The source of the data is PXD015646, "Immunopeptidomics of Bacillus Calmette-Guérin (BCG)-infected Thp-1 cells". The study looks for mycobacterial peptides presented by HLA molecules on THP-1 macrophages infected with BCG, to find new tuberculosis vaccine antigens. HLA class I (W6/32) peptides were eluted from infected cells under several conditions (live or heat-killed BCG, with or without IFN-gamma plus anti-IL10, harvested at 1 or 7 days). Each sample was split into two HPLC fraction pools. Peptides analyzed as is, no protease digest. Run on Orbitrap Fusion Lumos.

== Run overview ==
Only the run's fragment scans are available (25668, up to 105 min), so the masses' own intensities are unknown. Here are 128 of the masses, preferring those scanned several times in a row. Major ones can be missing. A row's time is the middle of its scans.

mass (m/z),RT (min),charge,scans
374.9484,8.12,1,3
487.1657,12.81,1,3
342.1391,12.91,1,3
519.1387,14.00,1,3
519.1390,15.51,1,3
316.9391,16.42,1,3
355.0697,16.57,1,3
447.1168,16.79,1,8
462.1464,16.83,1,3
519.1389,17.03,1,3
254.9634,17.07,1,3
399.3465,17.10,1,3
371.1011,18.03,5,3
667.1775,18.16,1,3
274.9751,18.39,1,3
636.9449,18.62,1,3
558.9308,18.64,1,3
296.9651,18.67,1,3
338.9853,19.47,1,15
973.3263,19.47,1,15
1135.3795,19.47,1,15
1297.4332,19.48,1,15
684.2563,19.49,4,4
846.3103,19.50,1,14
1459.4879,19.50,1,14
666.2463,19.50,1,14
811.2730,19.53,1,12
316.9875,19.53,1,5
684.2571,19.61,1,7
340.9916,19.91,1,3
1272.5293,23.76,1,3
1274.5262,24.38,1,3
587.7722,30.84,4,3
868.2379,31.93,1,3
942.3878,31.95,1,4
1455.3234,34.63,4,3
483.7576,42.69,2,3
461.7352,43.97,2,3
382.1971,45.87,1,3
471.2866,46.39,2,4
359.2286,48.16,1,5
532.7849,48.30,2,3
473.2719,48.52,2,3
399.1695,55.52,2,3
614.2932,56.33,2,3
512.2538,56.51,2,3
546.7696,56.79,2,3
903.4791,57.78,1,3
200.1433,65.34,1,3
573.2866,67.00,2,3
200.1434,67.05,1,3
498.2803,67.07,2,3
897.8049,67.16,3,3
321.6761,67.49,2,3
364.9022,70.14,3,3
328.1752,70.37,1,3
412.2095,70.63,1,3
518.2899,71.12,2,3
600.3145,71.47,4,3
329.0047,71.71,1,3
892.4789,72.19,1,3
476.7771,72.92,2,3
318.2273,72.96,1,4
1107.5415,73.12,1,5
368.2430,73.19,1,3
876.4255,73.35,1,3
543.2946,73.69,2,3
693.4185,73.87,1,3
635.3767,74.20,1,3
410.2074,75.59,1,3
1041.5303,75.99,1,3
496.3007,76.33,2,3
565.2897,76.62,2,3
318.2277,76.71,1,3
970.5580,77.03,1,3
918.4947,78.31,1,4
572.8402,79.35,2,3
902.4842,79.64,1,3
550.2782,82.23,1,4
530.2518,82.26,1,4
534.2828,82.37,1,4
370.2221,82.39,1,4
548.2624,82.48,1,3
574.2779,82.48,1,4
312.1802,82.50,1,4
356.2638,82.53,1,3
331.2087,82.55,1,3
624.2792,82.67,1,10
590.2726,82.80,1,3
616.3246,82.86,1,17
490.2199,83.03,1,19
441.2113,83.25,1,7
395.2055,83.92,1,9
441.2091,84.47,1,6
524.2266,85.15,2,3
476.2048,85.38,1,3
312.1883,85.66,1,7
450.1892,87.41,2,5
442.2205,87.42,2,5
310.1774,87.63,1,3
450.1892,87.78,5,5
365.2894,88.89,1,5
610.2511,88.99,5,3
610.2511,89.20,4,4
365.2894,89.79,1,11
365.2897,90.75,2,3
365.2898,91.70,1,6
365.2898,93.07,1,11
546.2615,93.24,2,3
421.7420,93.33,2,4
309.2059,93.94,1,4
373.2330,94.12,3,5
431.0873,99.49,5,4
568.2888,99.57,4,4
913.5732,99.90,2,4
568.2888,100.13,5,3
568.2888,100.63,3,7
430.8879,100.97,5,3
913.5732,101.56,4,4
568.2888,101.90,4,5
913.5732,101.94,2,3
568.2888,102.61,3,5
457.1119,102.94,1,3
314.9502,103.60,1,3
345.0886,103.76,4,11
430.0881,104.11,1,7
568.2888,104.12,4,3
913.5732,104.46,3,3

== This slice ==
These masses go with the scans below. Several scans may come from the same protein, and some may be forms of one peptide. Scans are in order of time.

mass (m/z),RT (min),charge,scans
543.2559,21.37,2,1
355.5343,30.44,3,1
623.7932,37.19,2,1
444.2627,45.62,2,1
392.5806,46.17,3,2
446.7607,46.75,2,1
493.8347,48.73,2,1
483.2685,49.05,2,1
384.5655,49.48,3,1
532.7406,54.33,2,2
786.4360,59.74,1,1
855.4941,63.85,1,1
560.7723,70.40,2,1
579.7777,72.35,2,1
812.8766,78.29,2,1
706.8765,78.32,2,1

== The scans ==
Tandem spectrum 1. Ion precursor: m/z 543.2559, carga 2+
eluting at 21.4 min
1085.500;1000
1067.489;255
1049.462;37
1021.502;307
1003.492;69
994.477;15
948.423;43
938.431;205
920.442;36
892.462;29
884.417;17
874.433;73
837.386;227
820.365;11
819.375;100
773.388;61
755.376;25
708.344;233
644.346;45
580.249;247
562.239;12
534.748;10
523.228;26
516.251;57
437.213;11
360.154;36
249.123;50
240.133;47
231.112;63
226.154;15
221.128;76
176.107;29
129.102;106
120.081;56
Fragment annotation: y4 (523.228), y5 (580.249), y6 (708.344), y7 (837.386), y8 (938.431), b2 (249.123), y5-64 (516.251), y5-18 (562.239), y6-64 (644.346), y7-64 (773.388), y7-18 (819.375), y7-17 (820.365), y8-64 (874.433), b2-18 (231.112), b3-18 (360.154), a2 (221.128), precursor (1085.500), imm(F) (120.081)
Sequences that fit:
1. FTEKGSRNM[+15.9949] 0.99

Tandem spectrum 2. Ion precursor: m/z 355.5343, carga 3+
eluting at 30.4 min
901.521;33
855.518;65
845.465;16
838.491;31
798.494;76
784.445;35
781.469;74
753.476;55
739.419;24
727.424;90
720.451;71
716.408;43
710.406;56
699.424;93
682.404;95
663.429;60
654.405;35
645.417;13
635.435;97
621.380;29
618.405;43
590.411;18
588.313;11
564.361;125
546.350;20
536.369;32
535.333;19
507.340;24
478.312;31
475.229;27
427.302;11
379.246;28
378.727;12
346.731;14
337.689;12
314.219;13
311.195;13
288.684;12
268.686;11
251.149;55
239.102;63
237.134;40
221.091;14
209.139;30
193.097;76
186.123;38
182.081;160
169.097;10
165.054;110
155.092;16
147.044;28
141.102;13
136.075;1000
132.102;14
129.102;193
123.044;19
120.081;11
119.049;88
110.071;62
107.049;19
Fragment annotation: y1 (182.081), y2 (239.102), y4 (475.229), y5 (588.313), y6 (716.408), y8 (901.521), b2 (221.091), b6 (727.424), a2 (193.097), a6 (699.424), GK internal (186.123), HV-28 internal (209.139), HV internal (237.134), LH internal (251.149), GKK internal (314.219), KLH internal (379.246), GKKL internal (427.302), KLHV internal (478.312), KKLH internal (507.340), imm(H) (110.071), imm(Y) (136.075)
Sequences that fit:
1. YGKKLHVGY 0.99

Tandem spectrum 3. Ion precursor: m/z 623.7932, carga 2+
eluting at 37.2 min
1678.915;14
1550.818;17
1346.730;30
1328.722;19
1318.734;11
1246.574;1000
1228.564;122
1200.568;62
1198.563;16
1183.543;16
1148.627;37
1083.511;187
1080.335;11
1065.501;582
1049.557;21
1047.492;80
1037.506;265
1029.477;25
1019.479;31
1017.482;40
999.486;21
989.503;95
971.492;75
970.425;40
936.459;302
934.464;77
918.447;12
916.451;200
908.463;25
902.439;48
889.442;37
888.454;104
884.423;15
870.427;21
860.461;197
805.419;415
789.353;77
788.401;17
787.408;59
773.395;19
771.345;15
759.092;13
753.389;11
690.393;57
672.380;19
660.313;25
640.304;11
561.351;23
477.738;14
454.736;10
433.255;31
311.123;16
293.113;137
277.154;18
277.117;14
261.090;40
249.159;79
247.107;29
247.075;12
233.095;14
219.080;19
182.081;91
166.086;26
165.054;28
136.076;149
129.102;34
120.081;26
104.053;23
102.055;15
Fragment annotation: y1 (182.081), y2 (311.123), y7 (970.425), y8 (1083.511), b2 (277.154), b3 (433.255), b4 (561.351), b5 (690.393), b6 (805.419), b7 (936.459), b8 (1065.501), y2-18 (293.113), b5-18 (672.380), b6-18 (787.408), b7-18 (918.447), b8-18 (1047.492), a2 (249.159), a7 (908.463), a8 (1037.506), precursor (1246.574), DM-28 internal (219.080), ME-28 internal (233.095), DM internal (247.075), ME internal (261.090), imm(E) (102.055), imm(M) (104.053), imm(Y) (136.076)
Sequences that fit:
1. YLRKEDMEY 0.99

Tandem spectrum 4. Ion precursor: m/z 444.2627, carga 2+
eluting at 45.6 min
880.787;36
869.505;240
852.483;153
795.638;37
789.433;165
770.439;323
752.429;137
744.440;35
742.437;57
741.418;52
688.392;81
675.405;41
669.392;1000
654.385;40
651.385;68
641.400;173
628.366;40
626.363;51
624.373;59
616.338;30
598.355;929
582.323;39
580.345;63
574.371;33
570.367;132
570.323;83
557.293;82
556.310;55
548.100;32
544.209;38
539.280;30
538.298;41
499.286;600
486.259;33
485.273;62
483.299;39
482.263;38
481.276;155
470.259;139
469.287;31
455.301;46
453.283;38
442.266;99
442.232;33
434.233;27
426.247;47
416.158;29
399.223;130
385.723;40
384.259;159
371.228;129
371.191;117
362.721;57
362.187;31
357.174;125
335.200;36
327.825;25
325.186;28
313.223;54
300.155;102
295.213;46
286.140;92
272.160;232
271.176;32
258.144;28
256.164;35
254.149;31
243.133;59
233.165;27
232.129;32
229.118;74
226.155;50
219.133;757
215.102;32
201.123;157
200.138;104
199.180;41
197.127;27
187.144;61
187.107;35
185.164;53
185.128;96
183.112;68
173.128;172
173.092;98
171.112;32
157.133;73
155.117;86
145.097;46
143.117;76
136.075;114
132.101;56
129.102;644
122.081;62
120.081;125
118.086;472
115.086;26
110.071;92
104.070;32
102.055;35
Fragment annotation: y1 (118.086), y2 (219.133), y7 (688.392), b2 (200.138), b3 (313.223), b4 (384.259), b5 (499.286), b6 (598.355), b7 (669.392), b7^2+ (335.200), b8 (770.439), b8^2+ (385.723), y2-18 (201.123), y3-18 (272.160), y4-18 (371.228), y5-18 (486.259), y6-18 (557.293), y8-18 (741.418), b2-17 (183.112), b3-18 (295.213), b5-18 (481.276), b5-17 (482.263), b6-18 (580.345), b7-18 (651.385), b8-18 (752.429), a7 (641.400), VA-28 internal (143.117), AT-28 internal (145.097), AL-28 internal (157.133), VA internal (171.112), AT internal (173.092), AL internal (185.128), DV-28 internal (187.107), DV internal (215.102), ALA internal (256.164), ADV internal (286.140), LAD internal (300.155), ADVA internal (357.174), ALAD internal (371.191), LADV internal (399.223)
Sequences that fit:
1. KALADVATV 0.99

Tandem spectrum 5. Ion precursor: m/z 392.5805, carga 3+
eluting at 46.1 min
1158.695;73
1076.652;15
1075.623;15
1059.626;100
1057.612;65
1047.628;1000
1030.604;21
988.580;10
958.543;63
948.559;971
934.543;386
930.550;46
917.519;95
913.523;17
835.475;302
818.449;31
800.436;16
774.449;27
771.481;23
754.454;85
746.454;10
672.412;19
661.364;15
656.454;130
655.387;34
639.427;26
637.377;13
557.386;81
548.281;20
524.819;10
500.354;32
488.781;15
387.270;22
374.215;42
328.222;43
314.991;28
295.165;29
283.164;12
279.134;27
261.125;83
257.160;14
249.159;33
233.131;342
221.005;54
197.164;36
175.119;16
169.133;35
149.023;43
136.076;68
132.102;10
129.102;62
Fragment annotation: y3 (387.270), y4 (500.354), y5 (656.454), y6 (771.481), y7 (934.543), y8 (1047.628), y2-17 (257.160), y5-17 (639.427), y6-17 (754.454), y7-17 (917.519), y8-17 (1030.604), LYDR internal (548.281), imm(Y) (136.076)
Sequences that fit:
1. KLYDRILRV 0.99

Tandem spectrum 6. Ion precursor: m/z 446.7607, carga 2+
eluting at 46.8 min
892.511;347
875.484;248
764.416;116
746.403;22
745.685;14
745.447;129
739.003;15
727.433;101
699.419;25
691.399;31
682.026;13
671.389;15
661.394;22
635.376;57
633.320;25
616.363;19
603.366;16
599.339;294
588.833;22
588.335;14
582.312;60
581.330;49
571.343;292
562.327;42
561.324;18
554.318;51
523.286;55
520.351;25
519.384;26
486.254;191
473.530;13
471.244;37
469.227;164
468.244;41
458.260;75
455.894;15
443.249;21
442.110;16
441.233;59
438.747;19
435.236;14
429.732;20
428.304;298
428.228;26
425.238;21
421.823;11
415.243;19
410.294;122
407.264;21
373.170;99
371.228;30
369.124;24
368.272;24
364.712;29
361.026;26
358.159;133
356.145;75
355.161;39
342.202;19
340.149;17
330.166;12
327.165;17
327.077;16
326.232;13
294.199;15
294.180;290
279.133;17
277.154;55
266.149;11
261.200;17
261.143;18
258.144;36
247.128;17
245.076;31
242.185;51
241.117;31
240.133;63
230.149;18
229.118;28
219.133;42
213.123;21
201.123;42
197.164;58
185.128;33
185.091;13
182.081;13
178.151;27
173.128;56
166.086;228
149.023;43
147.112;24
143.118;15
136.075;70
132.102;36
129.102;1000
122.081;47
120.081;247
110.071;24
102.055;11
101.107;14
Fragment annotation: y1 (166.086), y2 (294.180), y3 (407.264), y4 (520.351), y5 (635.376), y6 (764.416), b2 (258.144), b3 (373.170), b4 (486.254), b5 (599.339), b6 (727.433), y2-17 (277.154), y6-18 (746.403), b2-18 (240.133), b2-17 (241.117), b3-18 (355.161), b3-17 (356.145), b4-18 (468.244), b4-17 (469.227), b5-18 (581.330), b5-17 (582.312), a1 (101.107), a2 (230.149), a4 (458.260), a5 (571.343), precursor (892.511), EDL-18 internal (340.149), DLI internal (342.202), EDL internal (358.159), EDLI internal (471.244), imm(E) (102.055), imm(F) (120.081)
Sequences that fit:
1. KEDLIKF 0.90

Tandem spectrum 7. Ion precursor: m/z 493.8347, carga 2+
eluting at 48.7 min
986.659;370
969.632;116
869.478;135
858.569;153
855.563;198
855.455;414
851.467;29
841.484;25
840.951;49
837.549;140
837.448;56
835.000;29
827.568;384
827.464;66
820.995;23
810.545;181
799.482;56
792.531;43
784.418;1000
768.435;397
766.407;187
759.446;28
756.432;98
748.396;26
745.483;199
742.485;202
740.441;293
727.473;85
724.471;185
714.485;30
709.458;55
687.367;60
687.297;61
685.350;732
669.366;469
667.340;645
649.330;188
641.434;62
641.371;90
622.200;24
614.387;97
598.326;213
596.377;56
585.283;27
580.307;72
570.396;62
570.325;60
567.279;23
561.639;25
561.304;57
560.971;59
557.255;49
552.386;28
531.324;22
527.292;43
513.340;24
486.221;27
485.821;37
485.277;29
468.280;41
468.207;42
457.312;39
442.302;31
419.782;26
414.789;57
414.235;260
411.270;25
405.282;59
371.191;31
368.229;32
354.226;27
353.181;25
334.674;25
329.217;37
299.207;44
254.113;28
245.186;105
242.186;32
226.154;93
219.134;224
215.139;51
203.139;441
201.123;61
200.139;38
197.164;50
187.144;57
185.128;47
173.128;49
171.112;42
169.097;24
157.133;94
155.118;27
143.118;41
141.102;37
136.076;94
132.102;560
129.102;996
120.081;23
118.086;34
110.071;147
Fragment annotation: y1 (132.102), y2 (245.186), y7 (745.483), y8 (858.569), b2 (242.186), b3 (329.217), b4 (457.312), b5 (570.396), b6 (641.434), b7 (742.485), b8 (855.563), y7-18 (727.473), b5-18 (552.386), b7-18 (724.471), b8-18 (837.549), a7 (714.485), a8 (827.568), precursor (986.659)
Sequences that fit:
1. KLSKIATLL 0.99

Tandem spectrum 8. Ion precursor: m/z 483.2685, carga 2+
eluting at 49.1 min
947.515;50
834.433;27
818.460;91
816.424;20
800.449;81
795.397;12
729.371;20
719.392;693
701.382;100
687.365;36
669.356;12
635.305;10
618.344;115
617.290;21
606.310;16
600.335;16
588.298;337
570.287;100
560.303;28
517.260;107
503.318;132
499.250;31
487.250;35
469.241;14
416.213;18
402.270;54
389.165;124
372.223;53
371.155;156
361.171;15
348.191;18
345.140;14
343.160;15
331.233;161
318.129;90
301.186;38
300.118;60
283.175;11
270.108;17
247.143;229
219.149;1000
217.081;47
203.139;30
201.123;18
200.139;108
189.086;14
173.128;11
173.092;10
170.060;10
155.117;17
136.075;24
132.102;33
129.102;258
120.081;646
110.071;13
Fragment annotation: y1 (132.102), y2 (203.139), y3 (331.233), y4 (402.270), y5 (503.318), y6 (618.344), y7 (719.392), y8 (818.460), b2 (247.143), b3 (348.191), b6 (635.305), b8 (834.433), y6-18 (600.335), y7-18 (701.382), y8-18 (800.449), b6-18 (617.290), b8-18 (816.424), a2 (219.149), TA internal (173.092), VT-28 internal (173.128), TD-28 internal (189.086), AK internal (200.139), VT internal (201.123), TD internal (217.081), TAK-18 internal (283.175), TDT-18 internal (300.118), TAK internal (301.186), TDT internal (318.129), TAKA internal (372.223), TDTA internal (389.165), DTAK internal (416.213), imm(F) (120.081)
Sequences that fit:
1. FVTDTAKAL 0.99

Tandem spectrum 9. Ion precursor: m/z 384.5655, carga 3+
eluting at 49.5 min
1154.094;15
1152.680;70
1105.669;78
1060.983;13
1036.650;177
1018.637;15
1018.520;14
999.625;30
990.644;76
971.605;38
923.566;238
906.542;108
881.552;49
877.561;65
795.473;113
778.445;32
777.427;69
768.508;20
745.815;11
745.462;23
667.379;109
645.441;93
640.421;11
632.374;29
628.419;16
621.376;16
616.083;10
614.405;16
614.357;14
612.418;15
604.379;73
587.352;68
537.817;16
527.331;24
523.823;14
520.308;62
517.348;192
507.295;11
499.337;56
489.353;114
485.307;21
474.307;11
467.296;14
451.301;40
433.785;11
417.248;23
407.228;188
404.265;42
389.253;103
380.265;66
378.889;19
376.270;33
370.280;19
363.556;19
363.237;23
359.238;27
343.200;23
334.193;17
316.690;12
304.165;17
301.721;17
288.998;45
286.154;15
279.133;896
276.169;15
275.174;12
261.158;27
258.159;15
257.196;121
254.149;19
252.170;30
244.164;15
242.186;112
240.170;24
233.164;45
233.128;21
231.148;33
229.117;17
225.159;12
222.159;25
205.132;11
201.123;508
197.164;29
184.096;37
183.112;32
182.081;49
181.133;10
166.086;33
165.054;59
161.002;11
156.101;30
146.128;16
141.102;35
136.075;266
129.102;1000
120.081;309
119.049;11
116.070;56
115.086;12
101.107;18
Fragment annotation: y1 (182.081), y2 (279.133), y3 (407.228), y4 (520.308), y5 (667.379), y5^2+ (334.193), y6 (795.473), y7 (923.566), y8 (1036.650), b2 (229.117), b4 (485.307), b5 (632.374), b5^2+ (316.690), b6 (745.462), y6-17 (778.445), y7-17 (906.542), b4-18 (467.296), b5-18 (614.357), a2 (201.123), a5 (604.379), precursor-17^3+ (378.889), FL-28 internal (233.164), LK internal (242.186), KK internal (257.196), FL internal (261.158), KF internal (276.169), LKK internal (370.280), KFL internal (389.253), KKF internal (404.265), LKKF internal (517.348), imm(K) (101.107), imm(F) (120.081), imm(Y) (136.075)
Sequences that fit:
1. DLKKFLKPY 0.99

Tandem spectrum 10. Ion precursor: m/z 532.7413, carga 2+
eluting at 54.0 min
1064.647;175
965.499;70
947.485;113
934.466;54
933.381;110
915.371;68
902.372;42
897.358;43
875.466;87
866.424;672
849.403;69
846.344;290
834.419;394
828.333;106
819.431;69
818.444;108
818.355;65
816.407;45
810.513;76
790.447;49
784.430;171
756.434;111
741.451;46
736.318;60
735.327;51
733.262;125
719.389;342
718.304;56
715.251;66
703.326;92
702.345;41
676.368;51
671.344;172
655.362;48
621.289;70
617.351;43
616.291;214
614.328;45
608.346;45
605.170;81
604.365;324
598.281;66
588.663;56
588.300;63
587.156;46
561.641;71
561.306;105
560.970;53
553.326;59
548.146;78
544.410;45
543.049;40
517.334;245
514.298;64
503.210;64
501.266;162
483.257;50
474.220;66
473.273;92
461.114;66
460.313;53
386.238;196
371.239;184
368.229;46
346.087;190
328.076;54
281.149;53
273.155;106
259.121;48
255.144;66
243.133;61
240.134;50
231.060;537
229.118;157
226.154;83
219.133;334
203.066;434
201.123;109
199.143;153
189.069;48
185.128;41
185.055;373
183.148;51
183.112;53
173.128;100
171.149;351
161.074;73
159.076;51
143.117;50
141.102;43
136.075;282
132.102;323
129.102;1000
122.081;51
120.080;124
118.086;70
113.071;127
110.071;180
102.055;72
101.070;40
Fragment annotation: y1 (132.102), y2 (219.133), y4 (460.313), y5 (517.334), y6 (604.365), y7 (719.389), y8 (834.419), b2 (231.060), b3 (346.087), b4 (461.114), b5 (548.146), b6 (605.170), b7 (733.262), b8 (846.344), b9 (933.381), y2-18 (201.123), y8-18 (816.407), b3-18 (328.076), b6-18 (587.156), b7-18 (715.251), b8-18 (828.333), b9-18 (915.371), a2 (203.066), a8 (818.355), SGK-18 internal (255.144), SGK internal (273.155), SGKI internal (386.238)
Sequences that fit:
1. DDDDSGKISL 0.99

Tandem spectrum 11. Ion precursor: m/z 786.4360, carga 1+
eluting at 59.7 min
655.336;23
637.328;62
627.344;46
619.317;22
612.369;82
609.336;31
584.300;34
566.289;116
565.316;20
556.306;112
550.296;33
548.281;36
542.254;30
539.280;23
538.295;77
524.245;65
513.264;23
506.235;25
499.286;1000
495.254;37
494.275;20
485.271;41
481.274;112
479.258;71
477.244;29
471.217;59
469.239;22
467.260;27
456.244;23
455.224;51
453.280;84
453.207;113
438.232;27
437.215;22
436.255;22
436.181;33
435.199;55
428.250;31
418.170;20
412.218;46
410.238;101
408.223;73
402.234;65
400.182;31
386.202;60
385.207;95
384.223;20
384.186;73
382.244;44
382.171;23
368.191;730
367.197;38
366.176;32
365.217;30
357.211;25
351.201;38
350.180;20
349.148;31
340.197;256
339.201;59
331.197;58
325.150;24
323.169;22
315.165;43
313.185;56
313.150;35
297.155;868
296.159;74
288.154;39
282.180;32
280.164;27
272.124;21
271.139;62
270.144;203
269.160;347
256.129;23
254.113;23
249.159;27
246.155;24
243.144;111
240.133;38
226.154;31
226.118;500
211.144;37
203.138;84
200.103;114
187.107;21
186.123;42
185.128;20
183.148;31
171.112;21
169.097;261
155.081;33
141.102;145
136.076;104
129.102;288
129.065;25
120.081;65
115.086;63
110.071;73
Fragment annotation: y2 (203.138), y4 (331.197), y5 (402.234), y6 (499.286), y7 (612.369), b3 (288.154), b4 (385.207), b5 (456.244), b6 (513.264), b7 (584.300), b8 (655.336), y2-18 (185.128), y4-18 (313.185), b4-18 (367.197), b5-18 (438.232), b6-18 (495.254), b7-18 (566.289), b8-18 (637.328), a4 (357.211), a5 (428.250), a6 (485.271), a7 (556.306), a8 (627.344), AGA internal (200.103), PAG internal (226.118), AGAA internal (271.139), LPA internal (282.180), PAGA internal (297.155), LPAG internal (339.201), PAGAA internal (368.191)
Sequences that fit:
1. SSLPAGAAL 0.98

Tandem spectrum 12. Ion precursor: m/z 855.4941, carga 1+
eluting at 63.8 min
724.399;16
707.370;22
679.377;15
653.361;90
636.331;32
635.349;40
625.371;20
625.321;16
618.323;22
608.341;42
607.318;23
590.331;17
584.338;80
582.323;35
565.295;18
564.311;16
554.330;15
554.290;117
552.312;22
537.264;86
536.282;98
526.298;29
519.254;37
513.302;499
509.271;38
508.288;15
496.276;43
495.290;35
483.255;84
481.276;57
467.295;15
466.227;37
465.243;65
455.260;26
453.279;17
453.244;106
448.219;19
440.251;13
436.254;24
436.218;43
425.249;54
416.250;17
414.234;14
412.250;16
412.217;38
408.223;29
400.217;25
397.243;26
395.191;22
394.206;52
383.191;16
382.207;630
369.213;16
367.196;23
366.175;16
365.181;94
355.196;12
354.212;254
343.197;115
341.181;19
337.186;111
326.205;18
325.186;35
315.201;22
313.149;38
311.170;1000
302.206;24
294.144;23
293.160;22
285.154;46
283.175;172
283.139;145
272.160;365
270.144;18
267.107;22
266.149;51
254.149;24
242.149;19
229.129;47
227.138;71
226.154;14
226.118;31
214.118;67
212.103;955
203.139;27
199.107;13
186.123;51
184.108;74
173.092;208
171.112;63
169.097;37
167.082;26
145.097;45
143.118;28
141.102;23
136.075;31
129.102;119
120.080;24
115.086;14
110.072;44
Fragment annotation: y2 (203.139), y3 (302.206), y4 (416.250), y5 (513.302), y6 (584.338), b2 (173.092), b3 (272.160), b4 (343.197), b5 (440.251), b6 (554.290), b7 (653.361), b8 (724.399), y5-17 (496.276), b4-18 (325.186), b6-18 (536.282), b6-17 (537.264), b7-18 (635.349), b7-17 (636.331), b8-17 (707.370), a2 (145.097), a4 (315.201), a6 (526.298), AVA internal (242.149), APN internal (283.139), NVA internal (285.154), PNV internal (311.170), VAPN internal (382.207)
Sequences that fit:
1. TAVAPNVAL 0.99

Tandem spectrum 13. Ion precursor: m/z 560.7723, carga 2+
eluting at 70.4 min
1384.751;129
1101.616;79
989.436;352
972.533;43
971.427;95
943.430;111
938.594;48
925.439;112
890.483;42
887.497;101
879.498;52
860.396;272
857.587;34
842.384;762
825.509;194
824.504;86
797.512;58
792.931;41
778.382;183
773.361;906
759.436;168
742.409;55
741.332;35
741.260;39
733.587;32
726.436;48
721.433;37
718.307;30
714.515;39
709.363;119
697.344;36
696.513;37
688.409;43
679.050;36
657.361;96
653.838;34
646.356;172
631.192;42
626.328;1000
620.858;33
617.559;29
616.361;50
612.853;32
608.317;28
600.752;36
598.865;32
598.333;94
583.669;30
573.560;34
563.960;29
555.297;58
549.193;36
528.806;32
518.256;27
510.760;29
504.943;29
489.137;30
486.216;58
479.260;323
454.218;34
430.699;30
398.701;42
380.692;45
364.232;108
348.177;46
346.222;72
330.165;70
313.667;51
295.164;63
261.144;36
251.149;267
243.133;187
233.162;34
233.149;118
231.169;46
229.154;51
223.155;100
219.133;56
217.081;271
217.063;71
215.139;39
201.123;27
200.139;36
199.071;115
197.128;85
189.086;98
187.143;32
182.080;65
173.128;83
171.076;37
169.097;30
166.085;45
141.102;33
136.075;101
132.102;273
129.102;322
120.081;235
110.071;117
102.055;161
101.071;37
Fragment annotation: y1 (132.102), y2 (261.144), y3 (348.177), b2 (251.149), b3 (364.232), b4 (479.260), b5 (626.328), b5^2+ (313.667), b6 (773.361), b7 (860.396), b7^2+ (430.699), b8 (989.436), y2-18 (243.133), y3-18 (330.165), b3-18 (346.222), b5-18 (608.317), b6-64 (709.363), b7-18 (842.384), b8-64 (925.439), b8-18 (971.427), b8-18^2+ (486.216), a2 (223.155), a5 (598.333), SE-28 internal (189.086), SE-18 internal (199.071), SE internal (217.081), imm(E) (102.055), imm(H) (110.071), imm(F) (120.081)
Sequences that fit:
1. HLIDFM[+15.9949]SEI 0.99

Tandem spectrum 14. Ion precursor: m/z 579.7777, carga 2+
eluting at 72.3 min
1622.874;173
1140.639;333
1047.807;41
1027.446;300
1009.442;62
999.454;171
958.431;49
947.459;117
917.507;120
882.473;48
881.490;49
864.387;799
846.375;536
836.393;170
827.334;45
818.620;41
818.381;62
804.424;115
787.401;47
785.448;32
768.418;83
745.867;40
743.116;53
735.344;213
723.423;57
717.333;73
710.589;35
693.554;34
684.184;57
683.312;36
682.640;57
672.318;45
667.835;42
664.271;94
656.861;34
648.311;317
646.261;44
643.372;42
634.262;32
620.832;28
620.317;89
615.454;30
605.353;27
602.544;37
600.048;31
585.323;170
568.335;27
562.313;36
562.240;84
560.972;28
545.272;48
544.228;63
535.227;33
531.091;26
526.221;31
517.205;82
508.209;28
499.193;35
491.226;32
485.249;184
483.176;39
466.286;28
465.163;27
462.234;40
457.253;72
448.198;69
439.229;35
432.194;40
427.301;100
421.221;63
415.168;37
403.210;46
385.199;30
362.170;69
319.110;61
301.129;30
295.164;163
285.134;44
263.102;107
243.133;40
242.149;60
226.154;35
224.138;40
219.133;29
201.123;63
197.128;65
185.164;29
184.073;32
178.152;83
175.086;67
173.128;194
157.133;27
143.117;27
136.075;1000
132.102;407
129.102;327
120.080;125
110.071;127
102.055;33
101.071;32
Fragment annotation: y1 (132.102), y2 (295.164), y7 (958.431), b2 (201.123), b4 (485.249), b5 (648.311), b6 (735.344), b7 (864.387), b8 (1027.446), b6-18 (717.333), b7-18 (846.375), b8-18 (1009.442), a2 (173.128), a4 (457.253), a5 (620.317), a7 (836.393), a8 (999.454), FH internal (285.134), HY internal (301.129), FHY internal (448.198), HYSE internal (517.205), FHYS internal (535.227), imm(E) (102.055), imm(H) (110.071), imm(F) (120.080), imm(Y) (136.075)
Sequences that fit:
1. SLFHYSEYL 0.99

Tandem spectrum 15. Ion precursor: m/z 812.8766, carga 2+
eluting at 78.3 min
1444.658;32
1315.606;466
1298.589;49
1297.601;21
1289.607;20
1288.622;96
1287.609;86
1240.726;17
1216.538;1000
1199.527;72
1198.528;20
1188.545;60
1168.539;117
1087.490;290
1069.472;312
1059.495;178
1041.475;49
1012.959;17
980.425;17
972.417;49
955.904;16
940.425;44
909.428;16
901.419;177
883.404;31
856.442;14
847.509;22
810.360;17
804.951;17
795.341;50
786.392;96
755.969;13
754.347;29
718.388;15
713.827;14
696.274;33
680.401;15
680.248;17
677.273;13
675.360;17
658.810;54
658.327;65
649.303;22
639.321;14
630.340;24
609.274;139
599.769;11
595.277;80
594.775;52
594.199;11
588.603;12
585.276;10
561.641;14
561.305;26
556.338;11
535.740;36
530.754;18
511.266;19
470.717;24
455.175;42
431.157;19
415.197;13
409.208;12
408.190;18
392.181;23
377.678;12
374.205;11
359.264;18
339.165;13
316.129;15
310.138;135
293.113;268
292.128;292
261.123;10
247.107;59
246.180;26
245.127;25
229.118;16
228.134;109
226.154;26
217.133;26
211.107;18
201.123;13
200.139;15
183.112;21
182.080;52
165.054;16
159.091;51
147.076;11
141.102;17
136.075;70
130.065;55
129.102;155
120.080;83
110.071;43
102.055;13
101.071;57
Fragment annotation: y1 (182.080), y2 (310.138), y3 (409.208), y9^2+ (609.274), b2 (245.127), b3 (408.190), b5 (658.327), b6 (786.392), b7 (901.419), b8 (1087.490), b9 (1216.538), b10 (1315.606), y2-18 (292.128), y2-17 (293.113), y3-17 (392.181), b7-18 (883.404), b8-18 (1069.472), b8-17^2+ (535.740), b9-18 (1198.528), b9-17 (1199.527), b9-18^2+ (599.769), b10-18 (1297.601), b10-17 (1298.589), b10-18^2+ (649.303), b11-17^2+ (713.827), a2 (217.133), a5 (630.340), a8 (1059.495), a9 (1188.545), a10 (1287.609), VQ-28 internal (200.139), EV-28 internal (201.123), EV-18 internal (211.107), VQ internal (228.134), EV internal (229.118), PY internal (261.123), WE internal (316.129), PYL internal (374.205), WEV internal (415.197), DWE internal (431.157), PYLH internal (511.266), PYLHQ internal (639.321), PYLHQD internal (754.347), imm(Q) (101.071), imm(E) (102.055), imm(H) (110.071), imm(F) (120.080), imm(Y) (136.075), imm(W) (159.091), a10 iso1 (1288.622)
Sequences that fit:
1. FPYLHQDWEVQY 0.99

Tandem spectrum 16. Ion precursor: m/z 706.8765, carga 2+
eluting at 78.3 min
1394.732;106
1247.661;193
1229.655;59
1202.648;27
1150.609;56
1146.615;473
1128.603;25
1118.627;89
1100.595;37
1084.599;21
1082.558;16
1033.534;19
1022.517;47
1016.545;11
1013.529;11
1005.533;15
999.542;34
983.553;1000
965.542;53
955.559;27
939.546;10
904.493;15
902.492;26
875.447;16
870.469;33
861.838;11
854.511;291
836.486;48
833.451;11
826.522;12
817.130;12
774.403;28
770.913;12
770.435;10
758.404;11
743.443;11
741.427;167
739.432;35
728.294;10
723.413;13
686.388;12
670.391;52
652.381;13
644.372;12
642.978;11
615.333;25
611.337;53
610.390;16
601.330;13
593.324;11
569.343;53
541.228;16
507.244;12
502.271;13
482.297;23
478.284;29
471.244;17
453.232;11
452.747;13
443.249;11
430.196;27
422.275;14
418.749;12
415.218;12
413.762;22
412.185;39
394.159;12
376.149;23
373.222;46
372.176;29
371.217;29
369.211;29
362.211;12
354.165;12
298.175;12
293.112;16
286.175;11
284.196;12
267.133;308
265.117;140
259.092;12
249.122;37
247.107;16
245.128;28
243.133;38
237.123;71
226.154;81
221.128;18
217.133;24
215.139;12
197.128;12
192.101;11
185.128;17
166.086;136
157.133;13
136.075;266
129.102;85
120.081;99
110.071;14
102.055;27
Fragment annotation: y1 (166.086), y2 (267.133), y3 (430.196), b2 (245.128), b3 (373.222), b5 (569.343), b6 (670.391), b7 (741.427), b7^2+ (371.217), b8 (854.511), b9 (983.553), b10 (1146.615), b11 (1247.661), y2-18 (249.122), y3-18 (412.185), y4-18 (541.228), y9-18 (1022.517), y10-18 (1150.609), b6-18 (652.381), b7-18 (723.413), b7-18^2+ (362.211), b8-18^2+ (418.749), b9-18 (965.542), b10-18 (1128.603), b11-18 (1229.655), b11-18^2+ (615.333), a2 (217.133), a9 (955.559), a10 (1118.627), AL-28 internal (157.133), AL internal (185.128), PV internal (197.128), LE-28 internal (215.139), PK internal (226.154), YT-28 internal (237.123), LE internal (243.133), YT-18 internal (247.107), YT internal (265.117), TAL internal (286.175), EY internal (293.112), PVT internal (298.175), PVTA internal (369.211), EYT-18 internal (376.149), EYT internal (394.159), TALE internal (415.218), PKPV internal (422.275), PVTAL internal (482.297), LEYT internal (507.244), PVTALE internal (611.337), imm(E) (102.055), imm(F) (120.081), imm(Y) (136.075)
Sequences that fit:
1. FPKPVTALEYTF 0.99

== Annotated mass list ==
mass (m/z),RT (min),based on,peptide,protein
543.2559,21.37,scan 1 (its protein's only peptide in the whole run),FTEKGSRNM[+15.9949],LRRFIP1 (rests on one peptide)
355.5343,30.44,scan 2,YGKKLHVGY,ATP1B3
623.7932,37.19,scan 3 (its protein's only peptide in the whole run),YLRKEDMEY,SRSF9 (rests on one peptide)
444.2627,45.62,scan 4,KALADVATV,NCSTN
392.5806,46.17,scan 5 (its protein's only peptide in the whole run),KLYDRILRV,CLSTN3 (rests on one peptide)
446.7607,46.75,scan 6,KEDLIKF,-
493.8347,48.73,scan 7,KLSKIATLL,BHLHE22 (or a close relative)
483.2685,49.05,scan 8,FVTDTAKAL,NCSTN
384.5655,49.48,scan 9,DLKKFLKPY,ATP1B3
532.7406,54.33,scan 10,DDDDSGKISL,CETN3
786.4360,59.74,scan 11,SSLPAGAAL,BHLHE22
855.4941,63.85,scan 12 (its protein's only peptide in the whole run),TAVAPNVAL,SKI (rests on one peptide)
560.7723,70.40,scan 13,HLIDFM[+15.9949]SEI,NCAPH
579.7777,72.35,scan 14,SLFHYSEYL,ICMT
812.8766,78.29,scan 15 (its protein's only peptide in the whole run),FPYLHQDWEVQY,YIF1B (rests on one peptide)
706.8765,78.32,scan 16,FPKPVTALEYTF,ATP1B3

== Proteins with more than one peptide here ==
- Scans 2, 9 and 16: 3 peptides of Sodium/potassium-transporting ATPase subunit beta-3 (ATP1B3, P54709, Homo sapiens). These scans cover residues 84-95, 109-117 and 218-226 of its 279 residues.
- Scans 4 and 8: 2 peptides of Nicastrin (NCSTN, Q92542, Homo sapiens). These scans cover residues 479-493 of its 709 residues.
- Scans 7 and 11: 2 peptides of Class E basic helix-loop-helix protein 22 (BHLHE22, Q8NFJ8, Homo sapiens). These scans cover residues 117-125 and 279-287 of its 381 residues. 1 of the peptides could also come from a close relative.